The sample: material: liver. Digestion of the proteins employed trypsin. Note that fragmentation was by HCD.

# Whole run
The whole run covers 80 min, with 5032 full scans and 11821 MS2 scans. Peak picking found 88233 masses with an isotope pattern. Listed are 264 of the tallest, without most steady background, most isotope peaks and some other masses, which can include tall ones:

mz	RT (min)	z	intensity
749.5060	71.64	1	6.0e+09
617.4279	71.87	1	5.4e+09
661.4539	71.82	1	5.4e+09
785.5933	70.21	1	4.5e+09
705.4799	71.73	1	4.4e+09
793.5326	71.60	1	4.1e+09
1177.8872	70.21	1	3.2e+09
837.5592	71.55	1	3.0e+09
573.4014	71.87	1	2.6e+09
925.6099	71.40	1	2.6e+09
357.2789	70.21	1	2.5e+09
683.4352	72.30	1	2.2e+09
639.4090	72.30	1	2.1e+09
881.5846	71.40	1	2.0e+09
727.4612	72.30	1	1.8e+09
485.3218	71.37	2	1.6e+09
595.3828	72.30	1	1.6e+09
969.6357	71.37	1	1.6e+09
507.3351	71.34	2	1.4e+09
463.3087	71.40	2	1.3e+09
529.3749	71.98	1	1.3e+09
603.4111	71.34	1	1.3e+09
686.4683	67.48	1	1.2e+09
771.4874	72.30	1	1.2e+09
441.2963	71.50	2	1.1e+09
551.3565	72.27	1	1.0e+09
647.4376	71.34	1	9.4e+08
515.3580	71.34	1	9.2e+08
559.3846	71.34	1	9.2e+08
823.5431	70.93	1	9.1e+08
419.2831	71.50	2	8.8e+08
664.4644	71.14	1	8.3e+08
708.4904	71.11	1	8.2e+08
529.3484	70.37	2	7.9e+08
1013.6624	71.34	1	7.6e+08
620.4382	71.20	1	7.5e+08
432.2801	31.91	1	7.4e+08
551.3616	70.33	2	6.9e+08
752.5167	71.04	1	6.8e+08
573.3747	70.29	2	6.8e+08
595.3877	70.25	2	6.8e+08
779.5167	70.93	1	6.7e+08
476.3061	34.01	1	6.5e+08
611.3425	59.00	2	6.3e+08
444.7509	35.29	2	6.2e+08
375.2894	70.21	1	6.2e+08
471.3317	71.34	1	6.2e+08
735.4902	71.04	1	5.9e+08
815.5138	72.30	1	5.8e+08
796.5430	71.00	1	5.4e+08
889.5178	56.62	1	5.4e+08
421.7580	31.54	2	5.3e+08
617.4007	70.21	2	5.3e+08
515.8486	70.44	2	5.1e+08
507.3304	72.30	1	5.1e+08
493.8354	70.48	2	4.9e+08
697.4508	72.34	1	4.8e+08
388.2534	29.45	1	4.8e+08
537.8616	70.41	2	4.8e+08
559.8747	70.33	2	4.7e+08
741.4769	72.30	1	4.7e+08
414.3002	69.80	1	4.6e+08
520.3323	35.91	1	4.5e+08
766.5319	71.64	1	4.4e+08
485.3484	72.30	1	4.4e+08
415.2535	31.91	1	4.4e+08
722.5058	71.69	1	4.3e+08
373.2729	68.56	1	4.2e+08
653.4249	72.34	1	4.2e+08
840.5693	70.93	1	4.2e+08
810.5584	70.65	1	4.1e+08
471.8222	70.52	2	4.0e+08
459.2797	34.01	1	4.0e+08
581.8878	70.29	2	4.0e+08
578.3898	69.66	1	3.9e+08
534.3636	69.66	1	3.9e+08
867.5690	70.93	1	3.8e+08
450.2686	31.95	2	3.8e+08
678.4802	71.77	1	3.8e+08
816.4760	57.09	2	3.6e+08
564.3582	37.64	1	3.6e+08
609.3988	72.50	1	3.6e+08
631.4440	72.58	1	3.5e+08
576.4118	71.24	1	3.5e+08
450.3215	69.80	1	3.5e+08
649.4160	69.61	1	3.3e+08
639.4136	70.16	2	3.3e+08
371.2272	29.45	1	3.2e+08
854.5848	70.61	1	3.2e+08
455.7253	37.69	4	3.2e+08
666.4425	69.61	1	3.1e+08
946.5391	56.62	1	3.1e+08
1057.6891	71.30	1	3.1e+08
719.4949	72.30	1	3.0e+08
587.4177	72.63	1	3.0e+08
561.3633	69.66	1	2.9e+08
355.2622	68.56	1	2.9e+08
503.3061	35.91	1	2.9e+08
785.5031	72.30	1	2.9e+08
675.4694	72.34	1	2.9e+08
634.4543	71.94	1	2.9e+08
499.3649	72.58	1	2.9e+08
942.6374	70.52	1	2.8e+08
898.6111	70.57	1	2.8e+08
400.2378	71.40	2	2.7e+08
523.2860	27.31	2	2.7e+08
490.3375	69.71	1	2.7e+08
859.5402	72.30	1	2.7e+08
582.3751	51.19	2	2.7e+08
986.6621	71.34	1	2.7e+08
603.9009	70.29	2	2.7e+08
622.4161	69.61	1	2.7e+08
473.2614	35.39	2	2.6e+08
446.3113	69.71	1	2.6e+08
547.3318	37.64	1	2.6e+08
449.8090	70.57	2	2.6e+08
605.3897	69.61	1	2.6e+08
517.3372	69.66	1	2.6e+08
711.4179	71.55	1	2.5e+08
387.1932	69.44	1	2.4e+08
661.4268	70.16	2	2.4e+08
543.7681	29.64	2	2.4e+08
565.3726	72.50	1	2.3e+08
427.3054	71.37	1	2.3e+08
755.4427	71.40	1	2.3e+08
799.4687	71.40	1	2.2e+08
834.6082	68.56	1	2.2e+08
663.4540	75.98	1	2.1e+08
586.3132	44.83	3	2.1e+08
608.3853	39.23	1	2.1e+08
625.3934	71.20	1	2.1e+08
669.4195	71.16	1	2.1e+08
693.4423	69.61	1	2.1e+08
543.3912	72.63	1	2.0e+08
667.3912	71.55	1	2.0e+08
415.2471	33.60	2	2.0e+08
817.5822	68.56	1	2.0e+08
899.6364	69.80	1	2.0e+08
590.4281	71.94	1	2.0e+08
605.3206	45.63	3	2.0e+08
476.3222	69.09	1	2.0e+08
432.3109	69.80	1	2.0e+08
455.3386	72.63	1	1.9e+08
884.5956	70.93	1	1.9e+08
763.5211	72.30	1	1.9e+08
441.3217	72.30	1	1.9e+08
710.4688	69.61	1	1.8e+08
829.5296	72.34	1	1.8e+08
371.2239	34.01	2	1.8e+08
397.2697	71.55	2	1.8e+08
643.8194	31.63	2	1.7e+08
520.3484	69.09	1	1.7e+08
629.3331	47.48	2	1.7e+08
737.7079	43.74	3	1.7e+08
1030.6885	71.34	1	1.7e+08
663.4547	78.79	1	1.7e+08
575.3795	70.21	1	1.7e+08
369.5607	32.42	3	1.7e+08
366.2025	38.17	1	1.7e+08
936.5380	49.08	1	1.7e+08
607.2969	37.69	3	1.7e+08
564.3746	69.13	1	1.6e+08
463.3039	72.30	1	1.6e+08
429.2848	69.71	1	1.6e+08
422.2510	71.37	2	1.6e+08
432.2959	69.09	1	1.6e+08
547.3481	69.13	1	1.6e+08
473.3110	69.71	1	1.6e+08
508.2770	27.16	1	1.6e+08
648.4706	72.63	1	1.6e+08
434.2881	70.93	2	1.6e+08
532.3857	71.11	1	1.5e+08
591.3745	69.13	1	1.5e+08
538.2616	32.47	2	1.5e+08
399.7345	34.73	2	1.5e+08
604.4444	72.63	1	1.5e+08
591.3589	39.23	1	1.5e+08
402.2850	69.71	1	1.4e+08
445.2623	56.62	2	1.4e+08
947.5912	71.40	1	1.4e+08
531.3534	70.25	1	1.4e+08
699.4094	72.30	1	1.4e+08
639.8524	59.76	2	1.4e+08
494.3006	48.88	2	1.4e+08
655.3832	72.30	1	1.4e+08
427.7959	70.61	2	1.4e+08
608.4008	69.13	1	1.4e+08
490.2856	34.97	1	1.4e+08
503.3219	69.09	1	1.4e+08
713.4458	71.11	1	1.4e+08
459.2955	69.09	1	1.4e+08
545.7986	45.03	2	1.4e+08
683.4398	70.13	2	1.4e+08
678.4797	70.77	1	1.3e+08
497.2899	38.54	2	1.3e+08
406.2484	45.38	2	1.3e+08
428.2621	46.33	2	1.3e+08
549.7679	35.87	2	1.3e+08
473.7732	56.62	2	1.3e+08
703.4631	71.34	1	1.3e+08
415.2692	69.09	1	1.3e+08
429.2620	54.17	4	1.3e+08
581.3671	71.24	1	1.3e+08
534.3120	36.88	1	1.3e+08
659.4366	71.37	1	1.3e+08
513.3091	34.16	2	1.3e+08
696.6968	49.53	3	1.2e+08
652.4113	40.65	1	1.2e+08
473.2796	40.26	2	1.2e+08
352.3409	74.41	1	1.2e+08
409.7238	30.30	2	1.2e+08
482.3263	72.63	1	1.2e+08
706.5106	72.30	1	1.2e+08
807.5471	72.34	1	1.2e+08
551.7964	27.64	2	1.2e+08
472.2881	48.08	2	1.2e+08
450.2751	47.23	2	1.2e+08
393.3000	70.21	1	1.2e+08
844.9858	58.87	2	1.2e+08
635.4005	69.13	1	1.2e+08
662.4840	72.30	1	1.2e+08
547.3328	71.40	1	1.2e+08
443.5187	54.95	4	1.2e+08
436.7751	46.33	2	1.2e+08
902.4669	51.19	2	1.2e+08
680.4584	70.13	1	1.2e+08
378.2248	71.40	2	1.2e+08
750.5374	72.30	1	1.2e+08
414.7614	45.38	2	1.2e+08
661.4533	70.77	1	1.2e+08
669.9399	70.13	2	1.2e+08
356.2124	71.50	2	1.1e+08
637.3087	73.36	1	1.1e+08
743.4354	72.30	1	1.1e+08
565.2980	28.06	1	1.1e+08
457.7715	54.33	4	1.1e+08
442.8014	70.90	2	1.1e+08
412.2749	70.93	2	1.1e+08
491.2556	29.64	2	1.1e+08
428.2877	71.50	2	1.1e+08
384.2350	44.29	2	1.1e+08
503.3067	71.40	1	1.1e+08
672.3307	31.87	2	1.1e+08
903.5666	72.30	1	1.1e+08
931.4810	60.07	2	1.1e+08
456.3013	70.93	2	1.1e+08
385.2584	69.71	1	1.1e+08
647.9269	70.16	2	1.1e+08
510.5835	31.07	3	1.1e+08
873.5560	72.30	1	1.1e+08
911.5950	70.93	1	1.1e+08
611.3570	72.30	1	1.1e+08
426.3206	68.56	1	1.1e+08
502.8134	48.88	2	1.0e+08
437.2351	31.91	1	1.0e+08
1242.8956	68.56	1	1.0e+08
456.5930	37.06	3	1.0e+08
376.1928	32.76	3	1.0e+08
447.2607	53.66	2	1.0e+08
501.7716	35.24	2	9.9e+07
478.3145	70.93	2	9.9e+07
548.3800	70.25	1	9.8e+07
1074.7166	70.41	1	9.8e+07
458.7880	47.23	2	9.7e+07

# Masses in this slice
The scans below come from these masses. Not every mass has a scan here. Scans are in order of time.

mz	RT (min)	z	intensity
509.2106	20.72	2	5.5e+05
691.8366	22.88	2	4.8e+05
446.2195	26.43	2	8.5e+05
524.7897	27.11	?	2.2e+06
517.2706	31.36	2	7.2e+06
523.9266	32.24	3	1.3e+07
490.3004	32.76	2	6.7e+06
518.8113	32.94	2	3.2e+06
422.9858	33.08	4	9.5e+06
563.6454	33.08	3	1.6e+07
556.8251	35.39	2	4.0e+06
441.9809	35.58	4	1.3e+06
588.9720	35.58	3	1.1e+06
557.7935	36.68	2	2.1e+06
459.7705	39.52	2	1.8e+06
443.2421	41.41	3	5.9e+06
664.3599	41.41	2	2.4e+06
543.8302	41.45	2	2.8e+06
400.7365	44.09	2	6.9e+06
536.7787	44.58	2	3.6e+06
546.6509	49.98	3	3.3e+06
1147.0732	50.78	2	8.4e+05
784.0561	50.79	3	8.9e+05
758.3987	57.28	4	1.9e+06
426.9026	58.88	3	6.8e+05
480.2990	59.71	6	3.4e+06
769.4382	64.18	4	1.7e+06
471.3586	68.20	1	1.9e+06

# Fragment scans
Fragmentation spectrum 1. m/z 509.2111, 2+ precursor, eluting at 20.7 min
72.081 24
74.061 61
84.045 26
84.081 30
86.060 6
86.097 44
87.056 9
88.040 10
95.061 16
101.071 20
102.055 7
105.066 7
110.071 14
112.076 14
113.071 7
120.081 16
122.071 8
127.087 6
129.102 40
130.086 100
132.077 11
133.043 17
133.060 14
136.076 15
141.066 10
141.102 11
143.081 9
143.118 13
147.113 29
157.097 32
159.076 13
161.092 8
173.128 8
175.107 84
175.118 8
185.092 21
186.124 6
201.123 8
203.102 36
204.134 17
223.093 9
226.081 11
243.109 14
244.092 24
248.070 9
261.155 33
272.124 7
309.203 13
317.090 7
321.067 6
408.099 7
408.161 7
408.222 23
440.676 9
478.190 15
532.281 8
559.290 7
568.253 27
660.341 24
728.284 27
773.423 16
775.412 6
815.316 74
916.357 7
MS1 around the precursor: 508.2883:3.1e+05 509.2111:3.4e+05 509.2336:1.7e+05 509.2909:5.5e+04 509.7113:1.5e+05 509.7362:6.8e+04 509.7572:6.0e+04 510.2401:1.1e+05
Assignment: TTSC(cam)C(cam)FGGK [secure, 99%]
Peak labels: 147.113 = y1+; 204.134 = y2+; 261.155 = y3+; 408.222 = y4+; 568.253 = y5+; 728.284 = y6+; 815.316 = y7+; 408.161 = y7++; 916.357 = y8+; 203.102 = b2+; 129.102 = y1-H2O+; 130.086 = y1-NH3+; 186.124 = y2-H2O+; 185.092 = b2-H2O+; 272.124 = b3-H2O+; 74.061 = a1+; 175.107 = a2+; 248.070 = SC(cam) internal; 321.067 = C(cam)C(cam) internal; 408.099 = SC(cam)C(cam) internal; 84.081 = imm K-NH3; 120.081 = imm F; 133.043 = imm C(cam)

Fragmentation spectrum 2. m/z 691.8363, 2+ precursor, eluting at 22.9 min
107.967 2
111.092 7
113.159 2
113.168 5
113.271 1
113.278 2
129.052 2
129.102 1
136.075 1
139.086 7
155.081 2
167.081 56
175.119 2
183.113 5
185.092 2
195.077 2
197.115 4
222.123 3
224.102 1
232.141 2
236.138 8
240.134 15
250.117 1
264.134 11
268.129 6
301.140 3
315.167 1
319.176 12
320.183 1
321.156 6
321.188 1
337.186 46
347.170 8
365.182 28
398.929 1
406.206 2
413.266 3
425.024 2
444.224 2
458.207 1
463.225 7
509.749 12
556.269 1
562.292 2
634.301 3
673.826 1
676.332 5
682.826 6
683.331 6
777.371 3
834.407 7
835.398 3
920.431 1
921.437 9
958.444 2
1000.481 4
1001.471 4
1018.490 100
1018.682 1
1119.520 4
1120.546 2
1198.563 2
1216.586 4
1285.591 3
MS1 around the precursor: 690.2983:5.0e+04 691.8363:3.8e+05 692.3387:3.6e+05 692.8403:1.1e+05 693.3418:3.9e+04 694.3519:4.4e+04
Assignment: (ac)-PGPAPSGTNVGSSGR [secure, 99%]
Peak labels: 175.119 = y1+; 232.141 = y2+; 319.176 = y3+; 406.206 = y4+; 463.225 = y5+; 562.292 = y6+; 676.332 = y7+; 834.407 = y9+; 921.437 = y10+; 1018.490 = y11+; 509.749 = y11++; 365.182 = b4+; 1000.481 = y11-H2O+; 1001.471 = y11-NH3+; 347.170 = b4-H2O+; 444.224 = b5-H2O+; 337.186 = a4+; 682.826 = prec-H2O++; 683.331 = prec-NH3++; 155.081 = GP internal; 167.081 = PS-H2O internal; 185.092 = PS internal; 315.167 = TNV internal; 556.269 = PSGTNV internal

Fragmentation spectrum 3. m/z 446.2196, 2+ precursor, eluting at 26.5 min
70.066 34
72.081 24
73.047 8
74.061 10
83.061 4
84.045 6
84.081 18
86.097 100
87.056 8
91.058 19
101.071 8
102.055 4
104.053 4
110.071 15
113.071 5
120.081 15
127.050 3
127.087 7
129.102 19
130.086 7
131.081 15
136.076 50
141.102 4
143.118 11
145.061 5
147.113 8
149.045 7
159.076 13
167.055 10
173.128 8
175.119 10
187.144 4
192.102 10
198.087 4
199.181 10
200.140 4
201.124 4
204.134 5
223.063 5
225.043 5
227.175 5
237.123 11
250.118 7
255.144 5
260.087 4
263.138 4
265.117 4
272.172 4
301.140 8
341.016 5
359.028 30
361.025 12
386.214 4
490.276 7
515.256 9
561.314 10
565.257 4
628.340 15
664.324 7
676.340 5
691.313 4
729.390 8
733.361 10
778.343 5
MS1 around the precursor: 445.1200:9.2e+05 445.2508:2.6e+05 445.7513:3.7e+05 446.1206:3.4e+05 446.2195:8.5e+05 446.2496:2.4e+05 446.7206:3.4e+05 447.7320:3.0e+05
Assignment: ASGDAARPF [probable, 85%]
Peak labels: 263.138 = y2+; 490.276 = y4+; 561.314 = y5+; 676.340 = y6+; 733.361 = y7+; 159.076 = b2+; 198.087 = b3-H2O+; 131.081 = a2+; 70.066 = imm P; 120.081 = imm F

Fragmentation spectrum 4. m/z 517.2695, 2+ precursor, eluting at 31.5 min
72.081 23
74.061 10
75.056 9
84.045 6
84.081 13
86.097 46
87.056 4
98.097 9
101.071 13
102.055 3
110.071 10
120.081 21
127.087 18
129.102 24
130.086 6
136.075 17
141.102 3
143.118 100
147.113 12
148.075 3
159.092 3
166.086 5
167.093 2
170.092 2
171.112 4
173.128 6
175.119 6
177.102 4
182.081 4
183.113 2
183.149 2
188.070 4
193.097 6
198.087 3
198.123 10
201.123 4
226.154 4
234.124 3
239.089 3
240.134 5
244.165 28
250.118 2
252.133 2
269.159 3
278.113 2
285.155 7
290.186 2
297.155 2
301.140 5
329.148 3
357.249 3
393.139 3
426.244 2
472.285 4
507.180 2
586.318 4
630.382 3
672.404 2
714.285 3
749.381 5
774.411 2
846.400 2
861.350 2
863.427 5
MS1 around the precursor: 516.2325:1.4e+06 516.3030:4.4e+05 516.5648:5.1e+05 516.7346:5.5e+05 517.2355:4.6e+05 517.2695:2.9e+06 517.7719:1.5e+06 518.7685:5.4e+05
Assignment: (cam)-INYGGDIPK [probable, 90%]
Peak labels: 147.113 = y1+; 244.165 = y2+; 357.249 = y3+; 586.318 = y6+; 749.381 = y7+; 863.427 = y8+; 171.112 = b1+; 285.155 = b2+; 129.102 = y1-H2O+; 130.086 = y1-NH3+; 226.154 = y2-H2O+; 846.400 = y8-NH3+; 143.118 = a1+; 250.118 = NY-CO internal; 278.113 = NY internal; 393.139 = YGGD internal; 84.081 = imm K-NH3; 86.097 = imm L/I; 87.056 = imm N; 136.075 = imm Y

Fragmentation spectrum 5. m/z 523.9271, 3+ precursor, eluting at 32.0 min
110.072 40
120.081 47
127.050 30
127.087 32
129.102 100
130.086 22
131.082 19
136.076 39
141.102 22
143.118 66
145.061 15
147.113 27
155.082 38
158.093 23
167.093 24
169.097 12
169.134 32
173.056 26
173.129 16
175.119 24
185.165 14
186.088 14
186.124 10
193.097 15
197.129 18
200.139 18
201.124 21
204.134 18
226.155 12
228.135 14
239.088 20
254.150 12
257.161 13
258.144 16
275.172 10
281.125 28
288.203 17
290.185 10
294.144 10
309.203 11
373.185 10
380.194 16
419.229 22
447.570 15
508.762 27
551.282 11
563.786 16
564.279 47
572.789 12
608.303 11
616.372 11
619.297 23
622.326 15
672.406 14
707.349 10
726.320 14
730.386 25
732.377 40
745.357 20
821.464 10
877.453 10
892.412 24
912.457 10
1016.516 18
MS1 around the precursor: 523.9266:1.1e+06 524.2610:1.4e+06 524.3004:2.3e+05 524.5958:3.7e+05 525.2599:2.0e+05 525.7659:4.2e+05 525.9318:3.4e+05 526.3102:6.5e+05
Assignment: GDGPVQGTIH(cam)FEQK [uncertain, 60%] or GDGPVQGTIHFE(cam)QK [outside chance, 15%]
Peak labels for the first candidate: 147.113 = y1+; 275.172 = y2+; 551.282 = y4+; 745.357 = y5+; 373.185 = y5++; 1016.516 = y8+; 508.762 = y8++; 572.789 = y9++; 622.326 = y10++; 447.570 = y11+++; 173.056 = b2+; 129.102 = y1-H2O+; 130.086 = y1-NH3+; 257.161 = y2-H2O+; 258.144 = y2-NH3+; 563.786 = y9-H2O++; 564.279 = y9-NH3++; 145.061 = a2+; 254.150 = GPV internal; 110.072 = imm H; 120.081 = imm F

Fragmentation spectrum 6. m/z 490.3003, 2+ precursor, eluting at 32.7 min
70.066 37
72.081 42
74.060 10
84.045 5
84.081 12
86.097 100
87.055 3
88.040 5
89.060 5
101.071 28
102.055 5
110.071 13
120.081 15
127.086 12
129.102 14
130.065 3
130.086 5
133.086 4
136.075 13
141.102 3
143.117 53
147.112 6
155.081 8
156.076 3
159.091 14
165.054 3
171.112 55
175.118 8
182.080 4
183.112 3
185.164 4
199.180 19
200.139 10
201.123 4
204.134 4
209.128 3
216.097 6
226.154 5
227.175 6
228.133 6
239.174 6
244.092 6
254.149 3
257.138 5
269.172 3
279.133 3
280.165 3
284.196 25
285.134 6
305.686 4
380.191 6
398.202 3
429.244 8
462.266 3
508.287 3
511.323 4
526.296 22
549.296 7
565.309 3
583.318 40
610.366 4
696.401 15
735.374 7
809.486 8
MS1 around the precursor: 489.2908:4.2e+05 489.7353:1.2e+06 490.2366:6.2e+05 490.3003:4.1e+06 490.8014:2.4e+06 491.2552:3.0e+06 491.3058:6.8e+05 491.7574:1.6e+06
Assignment: AVLLGPPGAGK [secure, 99%]
Peak labels: 147.112 = y1+; 204.134 = y2+; 429.244 = y5+; 526.296 = y6+; 583.318 = y7+; 696.401 = y8+; 809.486 = y9+; 171.112 = b2+; 284.196 = b3+; 129.102 = y1-H2O+; 130.086 = y1-NH3+; 143.117 = a2+; 127.086 = GP-CO internal; 155.081 = GP internal; 199.180 = LL-CO internal; 227.175 = LL internal; 380.191 = PPGAG internal; 70.066 = imm P; 72.081 = imm V; 84.081 = imm K-NH3; 86.097 = imm L/I

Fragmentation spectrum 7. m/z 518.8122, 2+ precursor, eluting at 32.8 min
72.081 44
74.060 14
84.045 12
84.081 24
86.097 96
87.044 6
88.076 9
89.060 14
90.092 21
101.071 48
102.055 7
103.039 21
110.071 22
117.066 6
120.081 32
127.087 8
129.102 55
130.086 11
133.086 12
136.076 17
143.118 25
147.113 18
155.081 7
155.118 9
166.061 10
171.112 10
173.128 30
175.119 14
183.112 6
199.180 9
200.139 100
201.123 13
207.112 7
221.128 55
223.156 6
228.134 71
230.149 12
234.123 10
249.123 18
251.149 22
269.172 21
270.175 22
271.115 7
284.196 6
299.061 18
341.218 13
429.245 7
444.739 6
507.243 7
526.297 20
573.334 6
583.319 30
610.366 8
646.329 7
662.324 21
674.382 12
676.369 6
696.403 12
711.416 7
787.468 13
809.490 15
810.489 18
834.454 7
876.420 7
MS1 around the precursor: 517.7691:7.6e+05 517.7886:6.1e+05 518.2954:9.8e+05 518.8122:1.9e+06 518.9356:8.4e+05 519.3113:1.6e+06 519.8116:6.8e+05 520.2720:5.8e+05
Against scan 6, the neutral mass is about 57.02 Da heavier. Shared peaks include that scan's y1+, y5+, y6+, y7+, y8+ and y9+. Moved by the same mass: scan 6's b2+ to 228.134, b3+ to 341.218.
Assignment: (cam)-AVLLGPPGAGK [favoured, 70%]
Peak labels: 147.113 = y1+; 429.245 = y5+; 526.297 = y6+; 583.319 = y7+; 696.403 = y8+; 809.490 = y9+; 228.134 = b2+; 341.218 = b3+; 129.102 = y1-H2O+; 130.086 = y1-NH3+; 101.071 = a1+; 200.139 = a2+; 284.196 = LLG internal; 72.081 = imm V; 84.081 = imm K-NH3; 86.097 = imm L/I

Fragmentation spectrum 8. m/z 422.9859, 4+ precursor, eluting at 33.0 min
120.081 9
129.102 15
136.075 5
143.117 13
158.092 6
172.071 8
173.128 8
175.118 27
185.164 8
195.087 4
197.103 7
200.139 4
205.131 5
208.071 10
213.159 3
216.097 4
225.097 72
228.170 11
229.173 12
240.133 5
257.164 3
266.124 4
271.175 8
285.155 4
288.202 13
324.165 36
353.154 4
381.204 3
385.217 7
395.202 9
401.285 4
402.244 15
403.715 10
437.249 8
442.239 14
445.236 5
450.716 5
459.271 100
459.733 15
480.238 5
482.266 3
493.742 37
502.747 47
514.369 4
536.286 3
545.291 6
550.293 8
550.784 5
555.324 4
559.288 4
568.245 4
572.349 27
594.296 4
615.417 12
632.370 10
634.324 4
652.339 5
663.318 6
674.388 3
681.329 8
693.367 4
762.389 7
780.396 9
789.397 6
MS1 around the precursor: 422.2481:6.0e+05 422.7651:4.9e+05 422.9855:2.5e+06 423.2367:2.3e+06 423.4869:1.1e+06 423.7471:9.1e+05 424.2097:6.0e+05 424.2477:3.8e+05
Assignment: SHVISQHQSLLGNIR [secure, 99%]
Peak labels: 175.118 = y1+; 288.202 = y2+; 402.244 = y3+; 459.271 = y4+; 572.349 = y5+; 225.097 = b2+; 324.165 = b3+; 437.249 = b4+; 652.339 = b6+; 789.397 = b7+; 395.202 = b7++; 502.747 = b9++; 559.288 = b10++; 158.092 = y1-NH3+; 271.175 = y2-NH3+; 385.217 = y3-NH3+; 442.239 = y4-NH3+; 555.324 = y5-NH3+; 634.324 = b6-H2O+; 450.716 = b8-NH3++; 493.742 = b9-H2O++; 197.103 = a2+; 172.071 = GN internal; 185.164 = VI-CO internal; 213.159 = VI internal; 216.097 = SQ internal; 266.124 = QH internal; 285.155 = LGN internal; 353.154 = SQH internal

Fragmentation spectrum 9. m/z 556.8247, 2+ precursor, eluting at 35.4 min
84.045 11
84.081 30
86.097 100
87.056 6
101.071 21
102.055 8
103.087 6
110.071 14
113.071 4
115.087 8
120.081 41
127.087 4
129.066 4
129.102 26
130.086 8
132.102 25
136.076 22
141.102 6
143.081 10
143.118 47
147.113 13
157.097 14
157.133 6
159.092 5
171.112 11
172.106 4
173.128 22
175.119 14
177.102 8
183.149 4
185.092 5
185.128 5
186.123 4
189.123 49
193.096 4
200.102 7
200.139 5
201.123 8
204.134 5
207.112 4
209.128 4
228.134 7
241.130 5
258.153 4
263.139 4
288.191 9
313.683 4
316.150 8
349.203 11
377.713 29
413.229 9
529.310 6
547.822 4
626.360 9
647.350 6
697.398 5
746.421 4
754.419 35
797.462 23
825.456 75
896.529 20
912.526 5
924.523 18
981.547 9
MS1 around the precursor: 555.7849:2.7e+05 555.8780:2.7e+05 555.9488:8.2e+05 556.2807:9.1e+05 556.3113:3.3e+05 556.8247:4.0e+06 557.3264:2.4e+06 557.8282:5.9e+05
Assignment: TRPTVAAGAVGL [secure, 99%]
Peak labels: 132.102 = y1+; 189.123 = y2+; 288.191 = y3+; 258.153 = b2+; 626.360 = b6+; 313.683 = b6++; 697.398 = b7+; 349.203 = b7++; 754.419 = b8+; 377.713 = b8++; 825.456 = b9+; 413.229 = b9++; 924.523 = b10+; 981.547 = b11+; 171.112 = y2-H2O+; 241.130 = b2-NH3+; 797.462 = a9+; 896.529 = a10+; 547.822 = prec-H2O++; 101.071 = AG-CO internal; 115.087 = AA-CO internal; 129.066 = AG internal; 129.102 = VG-CO internal; 143.081 = AA internal; 157.097 = VG internal; 173.128 = TV-CO internal; 200.102 = AAG internal; 201.123 = TV internal; 228.134 = GAV internal; 86.097 = imm L/I

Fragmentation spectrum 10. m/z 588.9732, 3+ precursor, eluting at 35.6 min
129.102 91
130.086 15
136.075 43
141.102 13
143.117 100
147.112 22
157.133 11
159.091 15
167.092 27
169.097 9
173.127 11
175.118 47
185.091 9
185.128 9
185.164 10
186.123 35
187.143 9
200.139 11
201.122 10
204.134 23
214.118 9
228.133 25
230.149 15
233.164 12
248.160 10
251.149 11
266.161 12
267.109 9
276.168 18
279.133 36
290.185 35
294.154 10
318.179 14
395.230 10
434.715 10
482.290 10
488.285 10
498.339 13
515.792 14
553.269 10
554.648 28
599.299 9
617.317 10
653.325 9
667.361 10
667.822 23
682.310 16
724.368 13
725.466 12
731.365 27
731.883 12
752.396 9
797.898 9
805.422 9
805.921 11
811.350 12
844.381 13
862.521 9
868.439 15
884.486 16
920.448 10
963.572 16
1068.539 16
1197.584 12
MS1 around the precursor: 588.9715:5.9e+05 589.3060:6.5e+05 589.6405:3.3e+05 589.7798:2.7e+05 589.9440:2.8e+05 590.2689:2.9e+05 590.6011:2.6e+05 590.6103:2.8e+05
Assignment: (cam)-LFLHESIHNEVVDR [probable, 85%]
Peak labels: 175.118 = y1+; 488.285 = y4+; 617.317 = y5+; 731.365 = y6+; 434.715 = y7++; 1068.539 = y9+; 1197.584 = y10+; 599.299 = y10++; 667.822 = y11++; 724.368 = y12++; 797.898 = y13++; 318.179 = b2+; 143.117 = a1+; 290.185 = a2+

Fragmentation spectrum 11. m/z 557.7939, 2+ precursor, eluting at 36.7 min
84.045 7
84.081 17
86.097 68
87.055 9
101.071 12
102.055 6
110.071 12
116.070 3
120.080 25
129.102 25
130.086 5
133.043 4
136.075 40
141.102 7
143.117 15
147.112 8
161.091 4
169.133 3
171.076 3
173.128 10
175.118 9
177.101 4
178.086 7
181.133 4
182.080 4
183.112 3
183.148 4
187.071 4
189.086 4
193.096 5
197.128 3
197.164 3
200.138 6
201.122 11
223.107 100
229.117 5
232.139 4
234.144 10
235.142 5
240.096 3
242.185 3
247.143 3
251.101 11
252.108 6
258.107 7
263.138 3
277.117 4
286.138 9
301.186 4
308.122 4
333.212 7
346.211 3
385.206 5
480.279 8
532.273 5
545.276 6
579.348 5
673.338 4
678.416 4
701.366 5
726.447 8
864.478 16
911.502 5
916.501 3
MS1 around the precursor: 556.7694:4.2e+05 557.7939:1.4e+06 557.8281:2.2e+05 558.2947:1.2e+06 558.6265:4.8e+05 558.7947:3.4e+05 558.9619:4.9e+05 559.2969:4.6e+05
Assignment: SYGEVVFVSK [secure, 99%]
Peak labels: 147.112 = y1+; 234.144 = y2+; 333.212 = y3+; 480.279 = y4+; 579.348 = y5+; 678.416 = y6+; 864.478 = y8+; 251.101 = b2+; 308.122 = b3+; 129.102 = y1-H2O+; 130.086 = y1-NH3+; 223.107 = a2+; 286.138 = GEV internal; 346.211 = VVF internal; 385.206 = GEVV internal; 84.045 = imm E-H2O; 84.081 = imm K-NH3; 102.055 = imm E; 120.080 = imm F; 136.075 = imm Y

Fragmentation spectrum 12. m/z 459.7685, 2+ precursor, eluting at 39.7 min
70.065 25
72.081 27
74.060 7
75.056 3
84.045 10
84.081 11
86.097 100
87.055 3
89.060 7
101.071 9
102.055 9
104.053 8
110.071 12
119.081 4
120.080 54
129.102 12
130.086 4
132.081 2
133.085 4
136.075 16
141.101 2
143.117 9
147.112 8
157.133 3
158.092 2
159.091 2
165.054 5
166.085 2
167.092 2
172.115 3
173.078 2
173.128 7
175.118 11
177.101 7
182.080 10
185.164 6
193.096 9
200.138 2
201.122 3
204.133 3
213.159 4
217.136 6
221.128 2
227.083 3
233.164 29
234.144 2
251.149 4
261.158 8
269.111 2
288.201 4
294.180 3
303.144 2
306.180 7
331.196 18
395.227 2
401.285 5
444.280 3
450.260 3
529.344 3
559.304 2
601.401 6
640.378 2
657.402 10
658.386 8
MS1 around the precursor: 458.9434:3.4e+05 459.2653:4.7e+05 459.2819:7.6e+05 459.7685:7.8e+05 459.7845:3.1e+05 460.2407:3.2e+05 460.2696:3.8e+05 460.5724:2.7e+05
Assignment: LFVDIPSK [probable, 90%]
Peak labels: 147.112 = y1+; 234.144 = y2+; 331.196 = y3+; 444.280 = y4+; 559.304 = y5+; 261.158 = b2+; 129.102 = y1-H2O+; 130.086 = y1-NH3+; 233.164 = a2+; 70.065 = imm P; 72.081 = imm V; 84.081 = imm K-NH3; 86.097 = imm L/I; 120.080 = imm F

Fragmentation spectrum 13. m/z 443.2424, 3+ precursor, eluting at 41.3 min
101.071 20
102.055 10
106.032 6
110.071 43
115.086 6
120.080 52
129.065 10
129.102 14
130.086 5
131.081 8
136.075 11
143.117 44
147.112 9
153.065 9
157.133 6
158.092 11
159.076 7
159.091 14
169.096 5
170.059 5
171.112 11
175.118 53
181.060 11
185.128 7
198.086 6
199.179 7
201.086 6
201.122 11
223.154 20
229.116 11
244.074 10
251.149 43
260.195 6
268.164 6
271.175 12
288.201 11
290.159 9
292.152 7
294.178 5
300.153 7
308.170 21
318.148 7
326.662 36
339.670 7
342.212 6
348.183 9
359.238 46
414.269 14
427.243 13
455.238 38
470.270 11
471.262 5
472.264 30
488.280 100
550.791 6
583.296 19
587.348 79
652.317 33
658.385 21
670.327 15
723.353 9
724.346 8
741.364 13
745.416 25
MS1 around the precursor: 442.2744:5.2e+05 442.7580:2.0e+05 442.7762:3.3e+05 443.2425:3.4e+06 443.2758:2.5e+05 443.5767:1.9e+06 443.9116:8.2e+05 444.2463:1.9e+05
Assignment: HLGFQSAVEALR [secure, 99%]
Peak labels: 175.118 = y1+; 288.201 = y2+; 359.238 = y3+; 488.280 = y4+; 587.348 = y5+; 294.178 = y5++; 658.385 = y6+; 745.416 = y7+; 251.149 = b2+; 308.170 = b3+; 455.238 = b4+; 583.296 = b5+; 292.152 = b5++; 670.327 = b6+; 741.364 = b7+; 158.092 = y1-NH3+; 271.175 = y2-NH3+; 342.212 = y3-NH3+; 470.270 = y4-H2O+; 290.159 = b3-H2O+; 652.317 = b6-H2O+; 326.662 = b6-H2O++; 723.353 = b7-H2O+; 223.154 = a2+; 427.243 = a4+; 131.081 = SA-CO internal; 143.117 = LG-CO internal; 157.133 = AL-CO internal; 159.076 = SA internal; 171.112 = LG internal; 185.128 = AL internal; 201.086 = EA internal; 201.122 = VE-CO internal; 229.116 = VE internal; 300.153 = AVE internal; 101.071 = imm Q; 102.055 = imm E; 110.071 = imm H; 120.080 = imm F

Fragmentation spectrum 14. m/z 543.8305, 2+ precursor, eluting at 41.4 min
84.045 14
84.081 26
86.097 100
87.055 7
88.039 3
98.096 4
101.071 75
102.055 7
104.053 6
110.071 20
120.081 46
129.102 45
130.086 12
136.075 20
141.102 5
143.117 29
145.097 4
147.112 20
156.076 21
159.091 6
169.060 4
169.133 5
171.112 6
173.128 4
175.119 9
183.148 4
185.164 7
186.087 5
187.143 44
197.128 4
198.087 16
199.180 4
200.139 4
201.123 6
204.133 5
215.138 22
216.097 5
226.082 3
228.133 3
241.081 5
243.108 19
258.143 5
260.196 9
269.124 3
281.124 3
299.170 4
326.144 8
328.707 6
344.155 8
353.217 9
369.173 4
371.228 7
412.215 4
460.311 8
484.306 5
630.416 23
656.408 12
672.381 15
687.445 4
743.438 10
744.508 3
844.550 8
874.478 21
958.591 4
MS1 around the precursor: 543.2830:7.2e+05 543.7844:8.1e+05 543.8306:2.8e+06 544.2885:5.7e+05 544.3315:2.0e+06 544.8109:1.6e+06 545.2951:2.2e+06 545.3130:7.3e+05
Assignment: (cam)-ANTIGISLIK [probable, 85%]
Peak labels: 147.112 = y1+; 260.196 = y2+; 460.311 = y4+; 630.416 = y6+; 844.550 = y8+; 958.591 = y9+; 243.108 = b2+; 344.155 = b3+; 129.102 = y1-H2O+; 130.086 = y1-NH3+; 226.082 = b2-NH3+; 326.144 = b3-H2O+; 101.071 = a1+; 258.143 = GIS internal; 371.228 = IGIS internal; 84.081 = imm K-NH3; 86.097 = imm L/I; 87.055 = imm N

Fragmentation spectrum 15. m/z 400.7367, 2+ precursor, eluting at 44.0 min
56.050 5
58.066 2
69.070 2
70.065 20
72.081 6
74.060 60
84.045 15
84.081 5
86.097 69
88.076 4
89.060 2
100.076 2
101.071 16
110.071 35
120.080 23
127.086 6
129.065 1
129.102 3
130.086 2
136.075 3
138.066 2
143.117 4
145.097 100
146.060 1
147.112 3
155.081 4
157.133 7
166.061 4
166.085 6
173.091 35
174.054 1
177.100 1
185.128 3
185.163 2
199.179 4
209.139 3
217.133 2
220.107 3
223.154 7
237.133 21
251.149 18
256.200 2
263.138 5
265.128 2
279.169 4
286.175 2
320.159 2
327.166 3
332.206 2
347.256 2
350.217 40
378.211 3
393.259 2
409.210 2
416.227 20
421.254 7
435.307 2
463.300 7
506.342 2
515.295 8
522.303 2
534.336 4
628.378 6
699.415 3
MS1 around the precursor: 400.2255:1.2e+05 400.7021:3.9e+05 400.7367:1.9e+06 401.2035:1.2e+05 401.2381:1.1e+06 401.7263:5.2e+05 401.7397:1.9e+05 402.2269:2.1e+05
Assignment: TAIVHLF [secure, 99%]
Peak labels: 166.085 = y1+; 279.169 = y2+; 416.227 = y3+; 515.295 = y4+; 628.378 = y5+; 699.415 = y6+; 173.091 = b2+; 286.175 = b3+; 522.303 = b5+; 155.081 = b2-H2O+; 74.060 = a1+; 145.097 = a2+; 157.133 = AI-CO internal; 185.128 = AI internal; 209.139 = VH-CO internal; 223.154 = HL-CO internal; 237.133 = VH internal; 251.149 = HL internal; 350.217 = IVH internal; 421.254 = AIVH internal; 463.300 = IVHL internal; 72.081 = imm V; 86.097 = imm L/I; 110.071 = imm H; 120.080 = imm F

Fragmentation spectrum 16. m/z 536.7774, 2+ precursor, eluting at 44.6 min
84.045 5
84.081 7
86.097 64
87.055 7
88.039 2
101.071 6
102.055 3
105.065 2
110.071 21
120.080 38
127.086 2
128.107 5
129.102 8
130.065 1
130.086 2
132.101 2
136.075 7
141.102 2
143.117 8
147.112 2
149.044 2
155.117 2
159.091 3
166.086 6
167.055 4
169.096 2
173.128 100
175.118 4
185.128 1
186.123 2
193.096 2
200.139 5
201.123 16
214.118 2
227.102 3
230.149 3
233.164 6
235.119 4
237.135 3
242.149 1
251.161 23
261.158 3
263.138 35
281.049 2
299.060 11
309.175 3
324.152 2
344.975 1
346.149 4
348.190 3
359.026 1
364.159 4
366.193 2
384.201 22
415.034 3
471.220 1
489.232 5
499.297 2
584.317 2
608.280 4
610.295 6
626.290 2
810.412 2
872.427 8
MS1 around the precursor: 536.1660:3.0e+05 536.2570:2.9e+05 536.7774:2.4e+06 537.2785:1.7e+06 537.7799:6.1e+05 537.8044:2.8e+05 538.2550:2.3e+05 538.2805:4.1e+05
Assignment: SIFVHPEPF [secure, 98%]
Peak labels: 166.086 = y1+; 263.138 = y2+; 489.232 = y4+; 626.290 = y5+; 872.427 = y7+; 201.123 = b2+; 348.190 = b3+; 584.317 = b5+; 810.412 = b7+; 471.220 = y4-H2O+; 608.280 = y5-H2O+; 173.128 = a2+; 227.102 = PE internal; 233.164 = IF-CO internal; 235.119 = HP internal; 237.135 = VH internal; 261.158 = IF internal; 324.152 = PEP internal; 346.149 = HPE-H2O internal; 364.159 = HPE internal; 384.201 = FVH internal; 84.045 = imm E-H2O; 86.097 = imm L/I; 102.055 = imm E; 110.071 = imm H; 120.080 = imm F

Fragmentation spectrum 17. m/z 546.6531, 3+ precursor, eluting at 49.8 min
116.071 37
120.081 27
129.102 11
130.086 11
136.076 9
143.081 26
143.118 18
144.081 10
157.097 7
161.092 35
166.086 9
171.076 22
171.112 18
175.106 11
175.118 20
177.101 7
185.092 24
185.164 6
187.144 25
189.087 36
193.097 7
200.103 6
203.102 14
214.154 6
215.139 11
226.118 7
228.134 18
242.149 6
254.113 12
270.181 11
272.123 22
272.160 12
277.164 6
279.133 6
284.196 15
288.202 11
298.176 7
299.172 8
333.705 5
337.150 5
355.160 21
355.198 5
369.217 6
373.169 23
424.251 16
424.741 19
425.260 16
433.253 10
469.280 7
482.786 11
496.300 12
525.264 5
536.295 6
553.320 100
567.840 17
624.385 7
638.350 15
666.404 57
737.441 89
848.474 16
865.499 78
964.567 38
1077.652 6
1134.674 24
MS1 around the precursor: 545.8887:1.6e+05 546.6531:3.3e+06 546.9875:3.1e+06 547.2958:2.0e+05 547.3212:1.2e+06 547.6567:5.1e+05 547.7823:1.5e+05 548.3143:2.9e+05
Assignment: STTTIGLVQALGAHLR [probable, 90%]
Peak labels: 175.118 = y1+; 288.202 = y2+; 425.260 = y3+; 496.300 = y4+; 553.320 = y5+; 277.164 = y5++; 666.404 = y6+; 333.705 = y6++; 737.441 = y7+; 865.499 = y8+; 433.253 = y8++; 964.567 = y9+; 482.786 = y9++; 1077.652 = y10+; 1134.674 = y11+; 567.840 = y11++; 624.385 = y12++; 189.087 = b2+; 536.295 = y5-NH3+; 848.474 = y8-NH3+; 424.741 = y8-NH3++; 171.076 = b2-H2O+; 272.123 = b3-H2O+; 373.169 = b4-H2O+; 161.092 = a2+; 143.118 = IG-CO internal; 171.112 = IG internal; 175.106 = TT-CO internal; 185.092 = TT-H2O internal; 187.144 = TI-CO internal; 200.103 = QA internal; 203.102 = TT internal; 215.139 = TI internal; 228.134 = VQ internal; 242.149 = ALG internal; 270.181 = GLV internal; 272.160 = TIG internal; 284.196 = IGL internal; 299.172 = VQA internal

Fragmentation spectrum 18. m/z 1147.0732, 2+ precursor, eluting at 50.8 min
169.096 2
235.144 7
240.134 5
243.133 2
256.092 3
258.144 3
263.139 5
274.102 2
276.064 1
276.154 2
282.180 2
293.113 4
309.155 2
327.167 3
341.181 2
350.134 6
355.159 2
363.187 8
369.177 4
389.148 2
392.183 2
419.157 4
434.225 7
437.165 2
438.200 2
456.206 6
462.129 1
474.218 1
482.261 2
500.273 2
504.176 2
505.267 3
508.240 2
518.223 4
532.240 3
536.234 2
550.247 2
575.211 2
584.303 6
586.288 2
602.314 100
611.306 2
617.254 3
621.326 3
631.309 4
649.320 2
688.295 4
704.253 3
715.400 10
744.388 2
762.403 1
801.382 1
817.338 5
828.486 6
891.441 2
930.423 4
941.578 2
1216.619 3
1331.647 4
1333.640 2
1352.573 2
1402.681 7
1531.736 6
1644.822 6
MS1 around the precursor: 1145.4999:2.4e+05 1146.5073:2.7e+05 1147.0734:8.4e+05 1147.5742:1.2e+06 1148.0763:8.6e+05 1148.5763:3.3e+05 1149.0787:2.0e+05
Assignment: VYEGSILEADC(cam)DILIPAASEK [probable, 90%]
Peak labels: 276.154 = y2+; 363.187 = y3+; 434.225 = y4+; 505.267 = y5+; 602.314 = y6+; 715.400 = y7+; 828.486 = y8+; 941.578 = y9+; 1216.619 = y11+; 1331.647 = y12+; 1402.681 = y13+; 1531.736 = y14+; 1644.822 = y15+; 263.139 = b2+; 392.183 = b3+; 536.234 = b5+; 649.320 = b6+; 762.403 = b7+; 891.441 = b8+; 1352.573 = b12+; 258.144 = y2-H2O+; 584.303 = y6-H2O+; 518.223 = b5-H2O+; 631.309 = b6-H2O+; 744.388 = b7-H2O+; 235.144 = a2+; 508.240 = a5+; 621.326 = a6+; 169.096 = PA internal; 240.134 = PAA internal; 243.133 = LE internal; 256.092 = EGS-H2O internal; 274.102 = EGS internal; 276.064 = DC(cam) internal; 282.180 = IPA internal; 293.113 = YE internal; 327.167 = PAAS internal; 350.134 = YEG internal; 389.148 = C(cam)DI internal; 437.165 = YEGS internal; 456.206 = PAASE internal; 462.129 = ADC(cam)D internal; 504.176 = DC(cam)DI internal

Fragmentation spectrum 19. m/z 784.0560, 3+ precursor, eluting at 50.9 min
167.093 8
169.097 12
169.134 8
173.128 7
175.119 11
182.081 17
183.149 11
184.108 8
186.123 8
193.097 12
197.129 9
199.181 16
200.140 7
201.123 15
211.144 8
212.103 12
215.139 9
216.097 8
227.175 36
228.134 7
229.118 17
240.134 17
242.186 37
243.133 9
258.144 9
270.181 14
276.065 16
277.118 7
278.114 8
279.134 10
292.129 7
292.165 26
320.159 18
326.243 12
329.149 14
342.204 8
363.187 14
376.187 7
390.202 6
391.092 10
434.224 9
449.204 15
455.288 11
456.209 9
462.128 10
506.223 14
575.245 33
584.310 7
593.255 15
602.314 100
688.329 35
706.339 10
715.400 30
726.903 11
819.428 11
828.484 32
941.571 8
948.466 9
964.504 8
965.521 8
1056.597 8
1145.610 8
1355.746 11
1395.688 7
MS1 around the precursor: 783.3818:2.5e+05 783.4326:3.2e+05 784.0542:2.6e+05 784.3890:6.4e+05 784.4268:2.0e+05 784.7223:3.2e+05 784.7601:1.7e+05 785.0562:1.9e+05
Compared with scan 18, this peptide measures about 57.01 Da heavier. Shared peaks include that scan's y3+, y4+, y6+, y7+, y8+ and y9+. Moved by the same mass: that scan's b2+ to 320.159, b3+ to 449.204, b5+ to 593.255, b6+ to 706.339, b7+ to 819.428.
Assignment: (cam)-VYEGSILEADC(cam)DILIPAASEK [favoured, 75%]
Peak labels: 363.187 = y3+; 434.224 = y4+; 602.314 = y6+; 715.400 = y7+; 828.484 = y8+; 941.571 = y9+; 1056.597 = y10+; 320.159 = b2+; 449.204 = b3+; 506.223 = b4+; 593.255 = b5+; 706.339 = b6+; 819.428 = b7+; 948.466 = b8+; 258.144 = y2-H2O+; 584.310 = y6-H2O+; 575.245 = b5-H2O+; 688.329 = b6-H2O+; 292.165 = a2+; 169.097 = PA internal; 173.128 = SI-CO internal; 183.149 = IP-CO internal; 199.181 = IL-CO internal; 201.123 = SI internal; 211.144 = IP internal; 215.139 = LE-CO internal; 227.175 = IL internal; 229.118 = DI internal; 240.134 = PAA internal; 243.133 = LE internal; 276.065 = DC(cam) internal; 342.204 = DIL internal; 391.092 = DC(cam)D internal; 455.288 = DILI internal; 456.209 = PAASE internal; 462.128 = ADC(cam)D internal

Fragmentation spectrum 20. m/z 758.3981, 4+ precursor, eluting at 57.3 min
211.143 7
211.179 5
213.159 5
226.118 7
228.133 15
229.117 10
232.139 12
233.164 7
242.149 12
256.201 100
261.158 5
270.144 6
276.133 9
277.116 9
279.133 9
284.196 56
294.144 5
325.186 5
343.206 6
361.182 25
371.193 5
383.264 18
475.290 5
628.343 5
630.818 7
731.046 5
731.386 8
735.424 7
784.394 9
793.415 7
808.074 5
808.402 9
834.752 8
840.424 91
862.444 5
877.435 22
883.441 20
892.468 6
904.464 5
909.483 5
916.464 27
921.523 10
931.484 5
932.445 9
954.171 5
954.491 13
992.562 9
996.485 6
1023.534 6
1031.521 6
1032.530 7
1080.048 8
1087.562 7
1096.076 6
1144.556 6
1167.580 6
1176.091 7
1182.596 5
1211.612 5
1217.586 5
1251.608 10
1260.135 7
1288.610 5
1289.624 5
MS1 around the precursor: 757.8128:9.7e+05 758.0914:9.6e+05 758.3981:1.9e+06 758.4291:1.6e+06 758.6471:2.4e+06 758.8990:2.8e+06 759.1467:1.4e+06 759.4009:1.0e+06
Assignment: (cam)-ILVEPAC(cam)GAALAAVYSRVVC(cam)RLQDEGR [outside chance, 35%]
Peak labels: 232.139 = y2+; 361.182 = y3+; 904.464 = y15++; 1096.076 = y20++; 731.046 = y20+++; 1176.091 = y21++; 784.394 = y21+++; 1211.612 = y22++; 808.074 = y22+++; 1260.135 = y23++; 883.441 = y24+++; 916.464 = y25+++; 954.171 = y26+++; 284.196 = b2+; 383.264 = b3+; 840.424 = b7+; 931.484 = y16-NH3++; 1023.534 = y18-NH3++; 1087.562 = y20-NH3++; 1167.580 = y21-NH3++; 1251.608 = y23-NH3++; 256.201 = a2+; 213.159 = LV internal; 229.117 = VE internal; 242.149 = LQ internal; 343.206 = SRV internal; 731.386 = y20+++ isotope; 808.402 = y22+++ isotope

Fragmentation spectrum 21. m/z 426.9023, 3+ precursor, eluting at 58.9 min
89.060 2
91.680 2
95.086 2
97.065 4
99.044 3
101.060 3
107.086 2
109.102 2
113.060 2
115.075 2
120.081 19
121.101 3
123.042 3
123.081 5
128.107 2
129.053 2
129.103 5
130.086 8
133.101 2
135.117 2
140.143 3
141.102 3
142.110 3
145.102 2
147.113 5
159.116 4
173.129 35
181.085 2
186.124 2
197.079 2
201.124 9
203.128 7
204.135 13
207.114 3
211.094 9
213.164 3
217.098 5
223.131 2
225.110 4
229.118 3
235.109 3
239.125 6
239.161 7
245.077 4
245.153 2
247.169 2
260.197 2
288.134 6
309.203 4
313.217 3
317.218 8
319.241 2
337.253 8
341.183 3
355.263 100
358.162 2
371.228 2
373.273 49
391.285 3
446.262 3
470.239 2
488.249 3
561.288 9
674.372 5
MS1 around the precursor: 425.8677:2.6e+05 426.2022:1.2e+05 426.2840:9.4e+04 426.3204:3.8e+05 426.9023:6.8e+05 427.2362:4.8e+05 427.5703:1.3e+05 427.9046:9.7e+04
Assignment: SIFSAVLDE(cam)LK [uncertain, 50%] or SIFSAVLD(cam)ELK [outside chance, 20%]
Peak labels for the first candidate: 147.113 = y1+; 260.197 = y2+; 446.262 = y3+; 561.288 = y4+; 674.372 = y5+; 201.124 = b2+; 129.103 = y1-H2O+; 130.086 = y1-NH3+; 488.249 = b5-H2O+; 173.129 = a2+; 371.228 = SAVL internal; 120.081 = imm F

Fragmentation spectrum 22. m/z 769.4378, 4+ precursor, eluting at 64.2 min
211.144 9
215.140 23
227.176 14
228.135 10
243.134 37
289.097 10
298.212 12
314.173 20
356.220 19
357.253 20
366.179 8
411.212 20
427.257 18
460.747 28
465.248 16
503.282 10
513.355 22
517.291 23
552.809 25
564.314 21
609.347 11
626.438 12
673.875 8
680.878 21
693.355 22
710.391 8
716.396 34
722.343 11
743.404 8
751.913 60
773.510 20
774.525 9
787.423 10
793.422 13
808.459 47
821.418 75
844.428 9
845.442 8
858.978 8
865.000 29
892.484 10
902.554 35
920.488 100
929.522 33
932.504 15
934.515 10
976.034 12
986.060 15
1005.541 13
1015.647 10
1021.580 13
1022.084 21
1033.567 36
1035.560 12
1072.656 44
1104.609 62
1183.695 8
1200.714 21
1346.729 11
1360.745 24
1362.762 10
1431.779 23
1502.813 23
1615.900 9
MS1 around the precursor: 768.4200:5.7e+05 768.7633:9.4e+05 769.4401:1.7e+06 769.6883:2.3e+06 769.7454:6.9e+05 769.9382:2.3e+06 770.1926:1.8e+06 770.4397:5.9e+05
Assignment: VVEHVEQVLAIELLAAC(cam)QGIEFLRPLK [probable, 90%]
Peak labels: 357.253 = y3+; 513.355 = y4+; 626.438 = y5+; 773.510 = y6+; 902.554 = y7+; 1015.647 = y8+; 1072.656 = y9+; 1200.714 = y10+; 1360.745 = y11+; 680.878 = y11++; 1431.779 = y12+; 716.396 = y12++; 1502.813 = y13+; 751.913 = y13++; 1615.900 = y14+; 808.459 = y14++; 865.000 = y15++; 929.522 = y16++; 986.060 = y17++; 1021.580 = y18++; 465.248 = b4+; 564.314 = b5+; 693.355 = b6+; 821.418 = b7+; 411.212 = b7++; 920.488 = b8+; 460.747 = b8++; 1033.567 = b9+; 517.291 = b9++; 1104.609 = b10+; 552.809 = b10++; 609.347 = b11++; 1346.729 = b12+; 673.875 = b12++; 1183.695 = y10-NH3+; 743.404 = y13-NH3++; 793.422 = a7+; 211.144 = PL internal; 215.140 = IE-CO internal; 227.176 = LL internal; 228.135 = QV internal; 243.134 = IE internal; 289.097 = C(cam)Q internal; 298.212 = LAI internal; 314.173 = AIE internal; 356.220 = IEL internal; 366.179 = VEH internal; 427.257 = LAIE internal; 1022.084 = y18++ isotope

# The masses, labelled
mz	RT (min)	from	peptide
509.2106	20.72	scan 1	TTSC(cam)C(cam)FGGK
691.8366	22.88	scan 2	(ac)-PGPAPSGTNVGSSGR
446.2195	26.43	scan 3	ASGDAARPF
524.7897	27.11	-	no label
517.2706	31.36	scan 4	(cam)-INYGGDIPK
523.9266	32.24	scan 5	GDGPVQGTIH(cam)FEQK (uncertain)
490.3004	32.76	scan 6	AVLLGPPGAGK
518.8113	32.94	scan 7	(cam)-AVLLGPPGAGK (uncertain)
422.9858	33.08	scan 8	SHVISQHQSLLGNIR
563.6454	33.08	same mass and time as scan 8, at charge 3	SHVISQHQSLLGNIR
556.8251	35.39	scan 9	TRPTVAAGAVGL
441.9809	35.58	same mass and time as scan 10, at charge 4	(cam)-LFLHESIHNEVVDR
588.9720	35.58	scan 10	(cam)-LFLHESIHNEVVDR
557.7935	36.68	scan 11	SYGEVVFVSK
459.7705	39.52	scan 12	LFVDIPSK
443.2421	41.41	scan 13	HLGFQSAVEALR
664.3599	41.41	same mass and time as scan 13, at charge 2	HLGFQSAVEALR
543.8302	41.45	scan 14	(cam)-ANTIGISLIK
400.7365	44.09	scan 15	TAIVHLF
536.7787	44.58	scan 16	SIFVHPEPF
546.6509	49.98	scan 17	STTTIGLVQALGAHLR
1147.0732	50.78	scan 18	VYEGSILEADC(cam)DILIPAASEK
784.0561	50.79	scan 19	(cam)-VYEGSILEADC(cam)DILIPAASEK (uncertain)
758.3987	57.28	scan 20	(cam)-ILVEPAC(cam)GAALAAVYSRVVC(cam)RLQDEGR (only a guess)
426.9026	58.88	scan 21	SIFSAVLDE(cam)LK (only a guess)
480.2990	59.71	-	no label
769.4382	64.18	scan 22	VVEHVEQVLAIELLAAC(cam)QGIEFLRPLK
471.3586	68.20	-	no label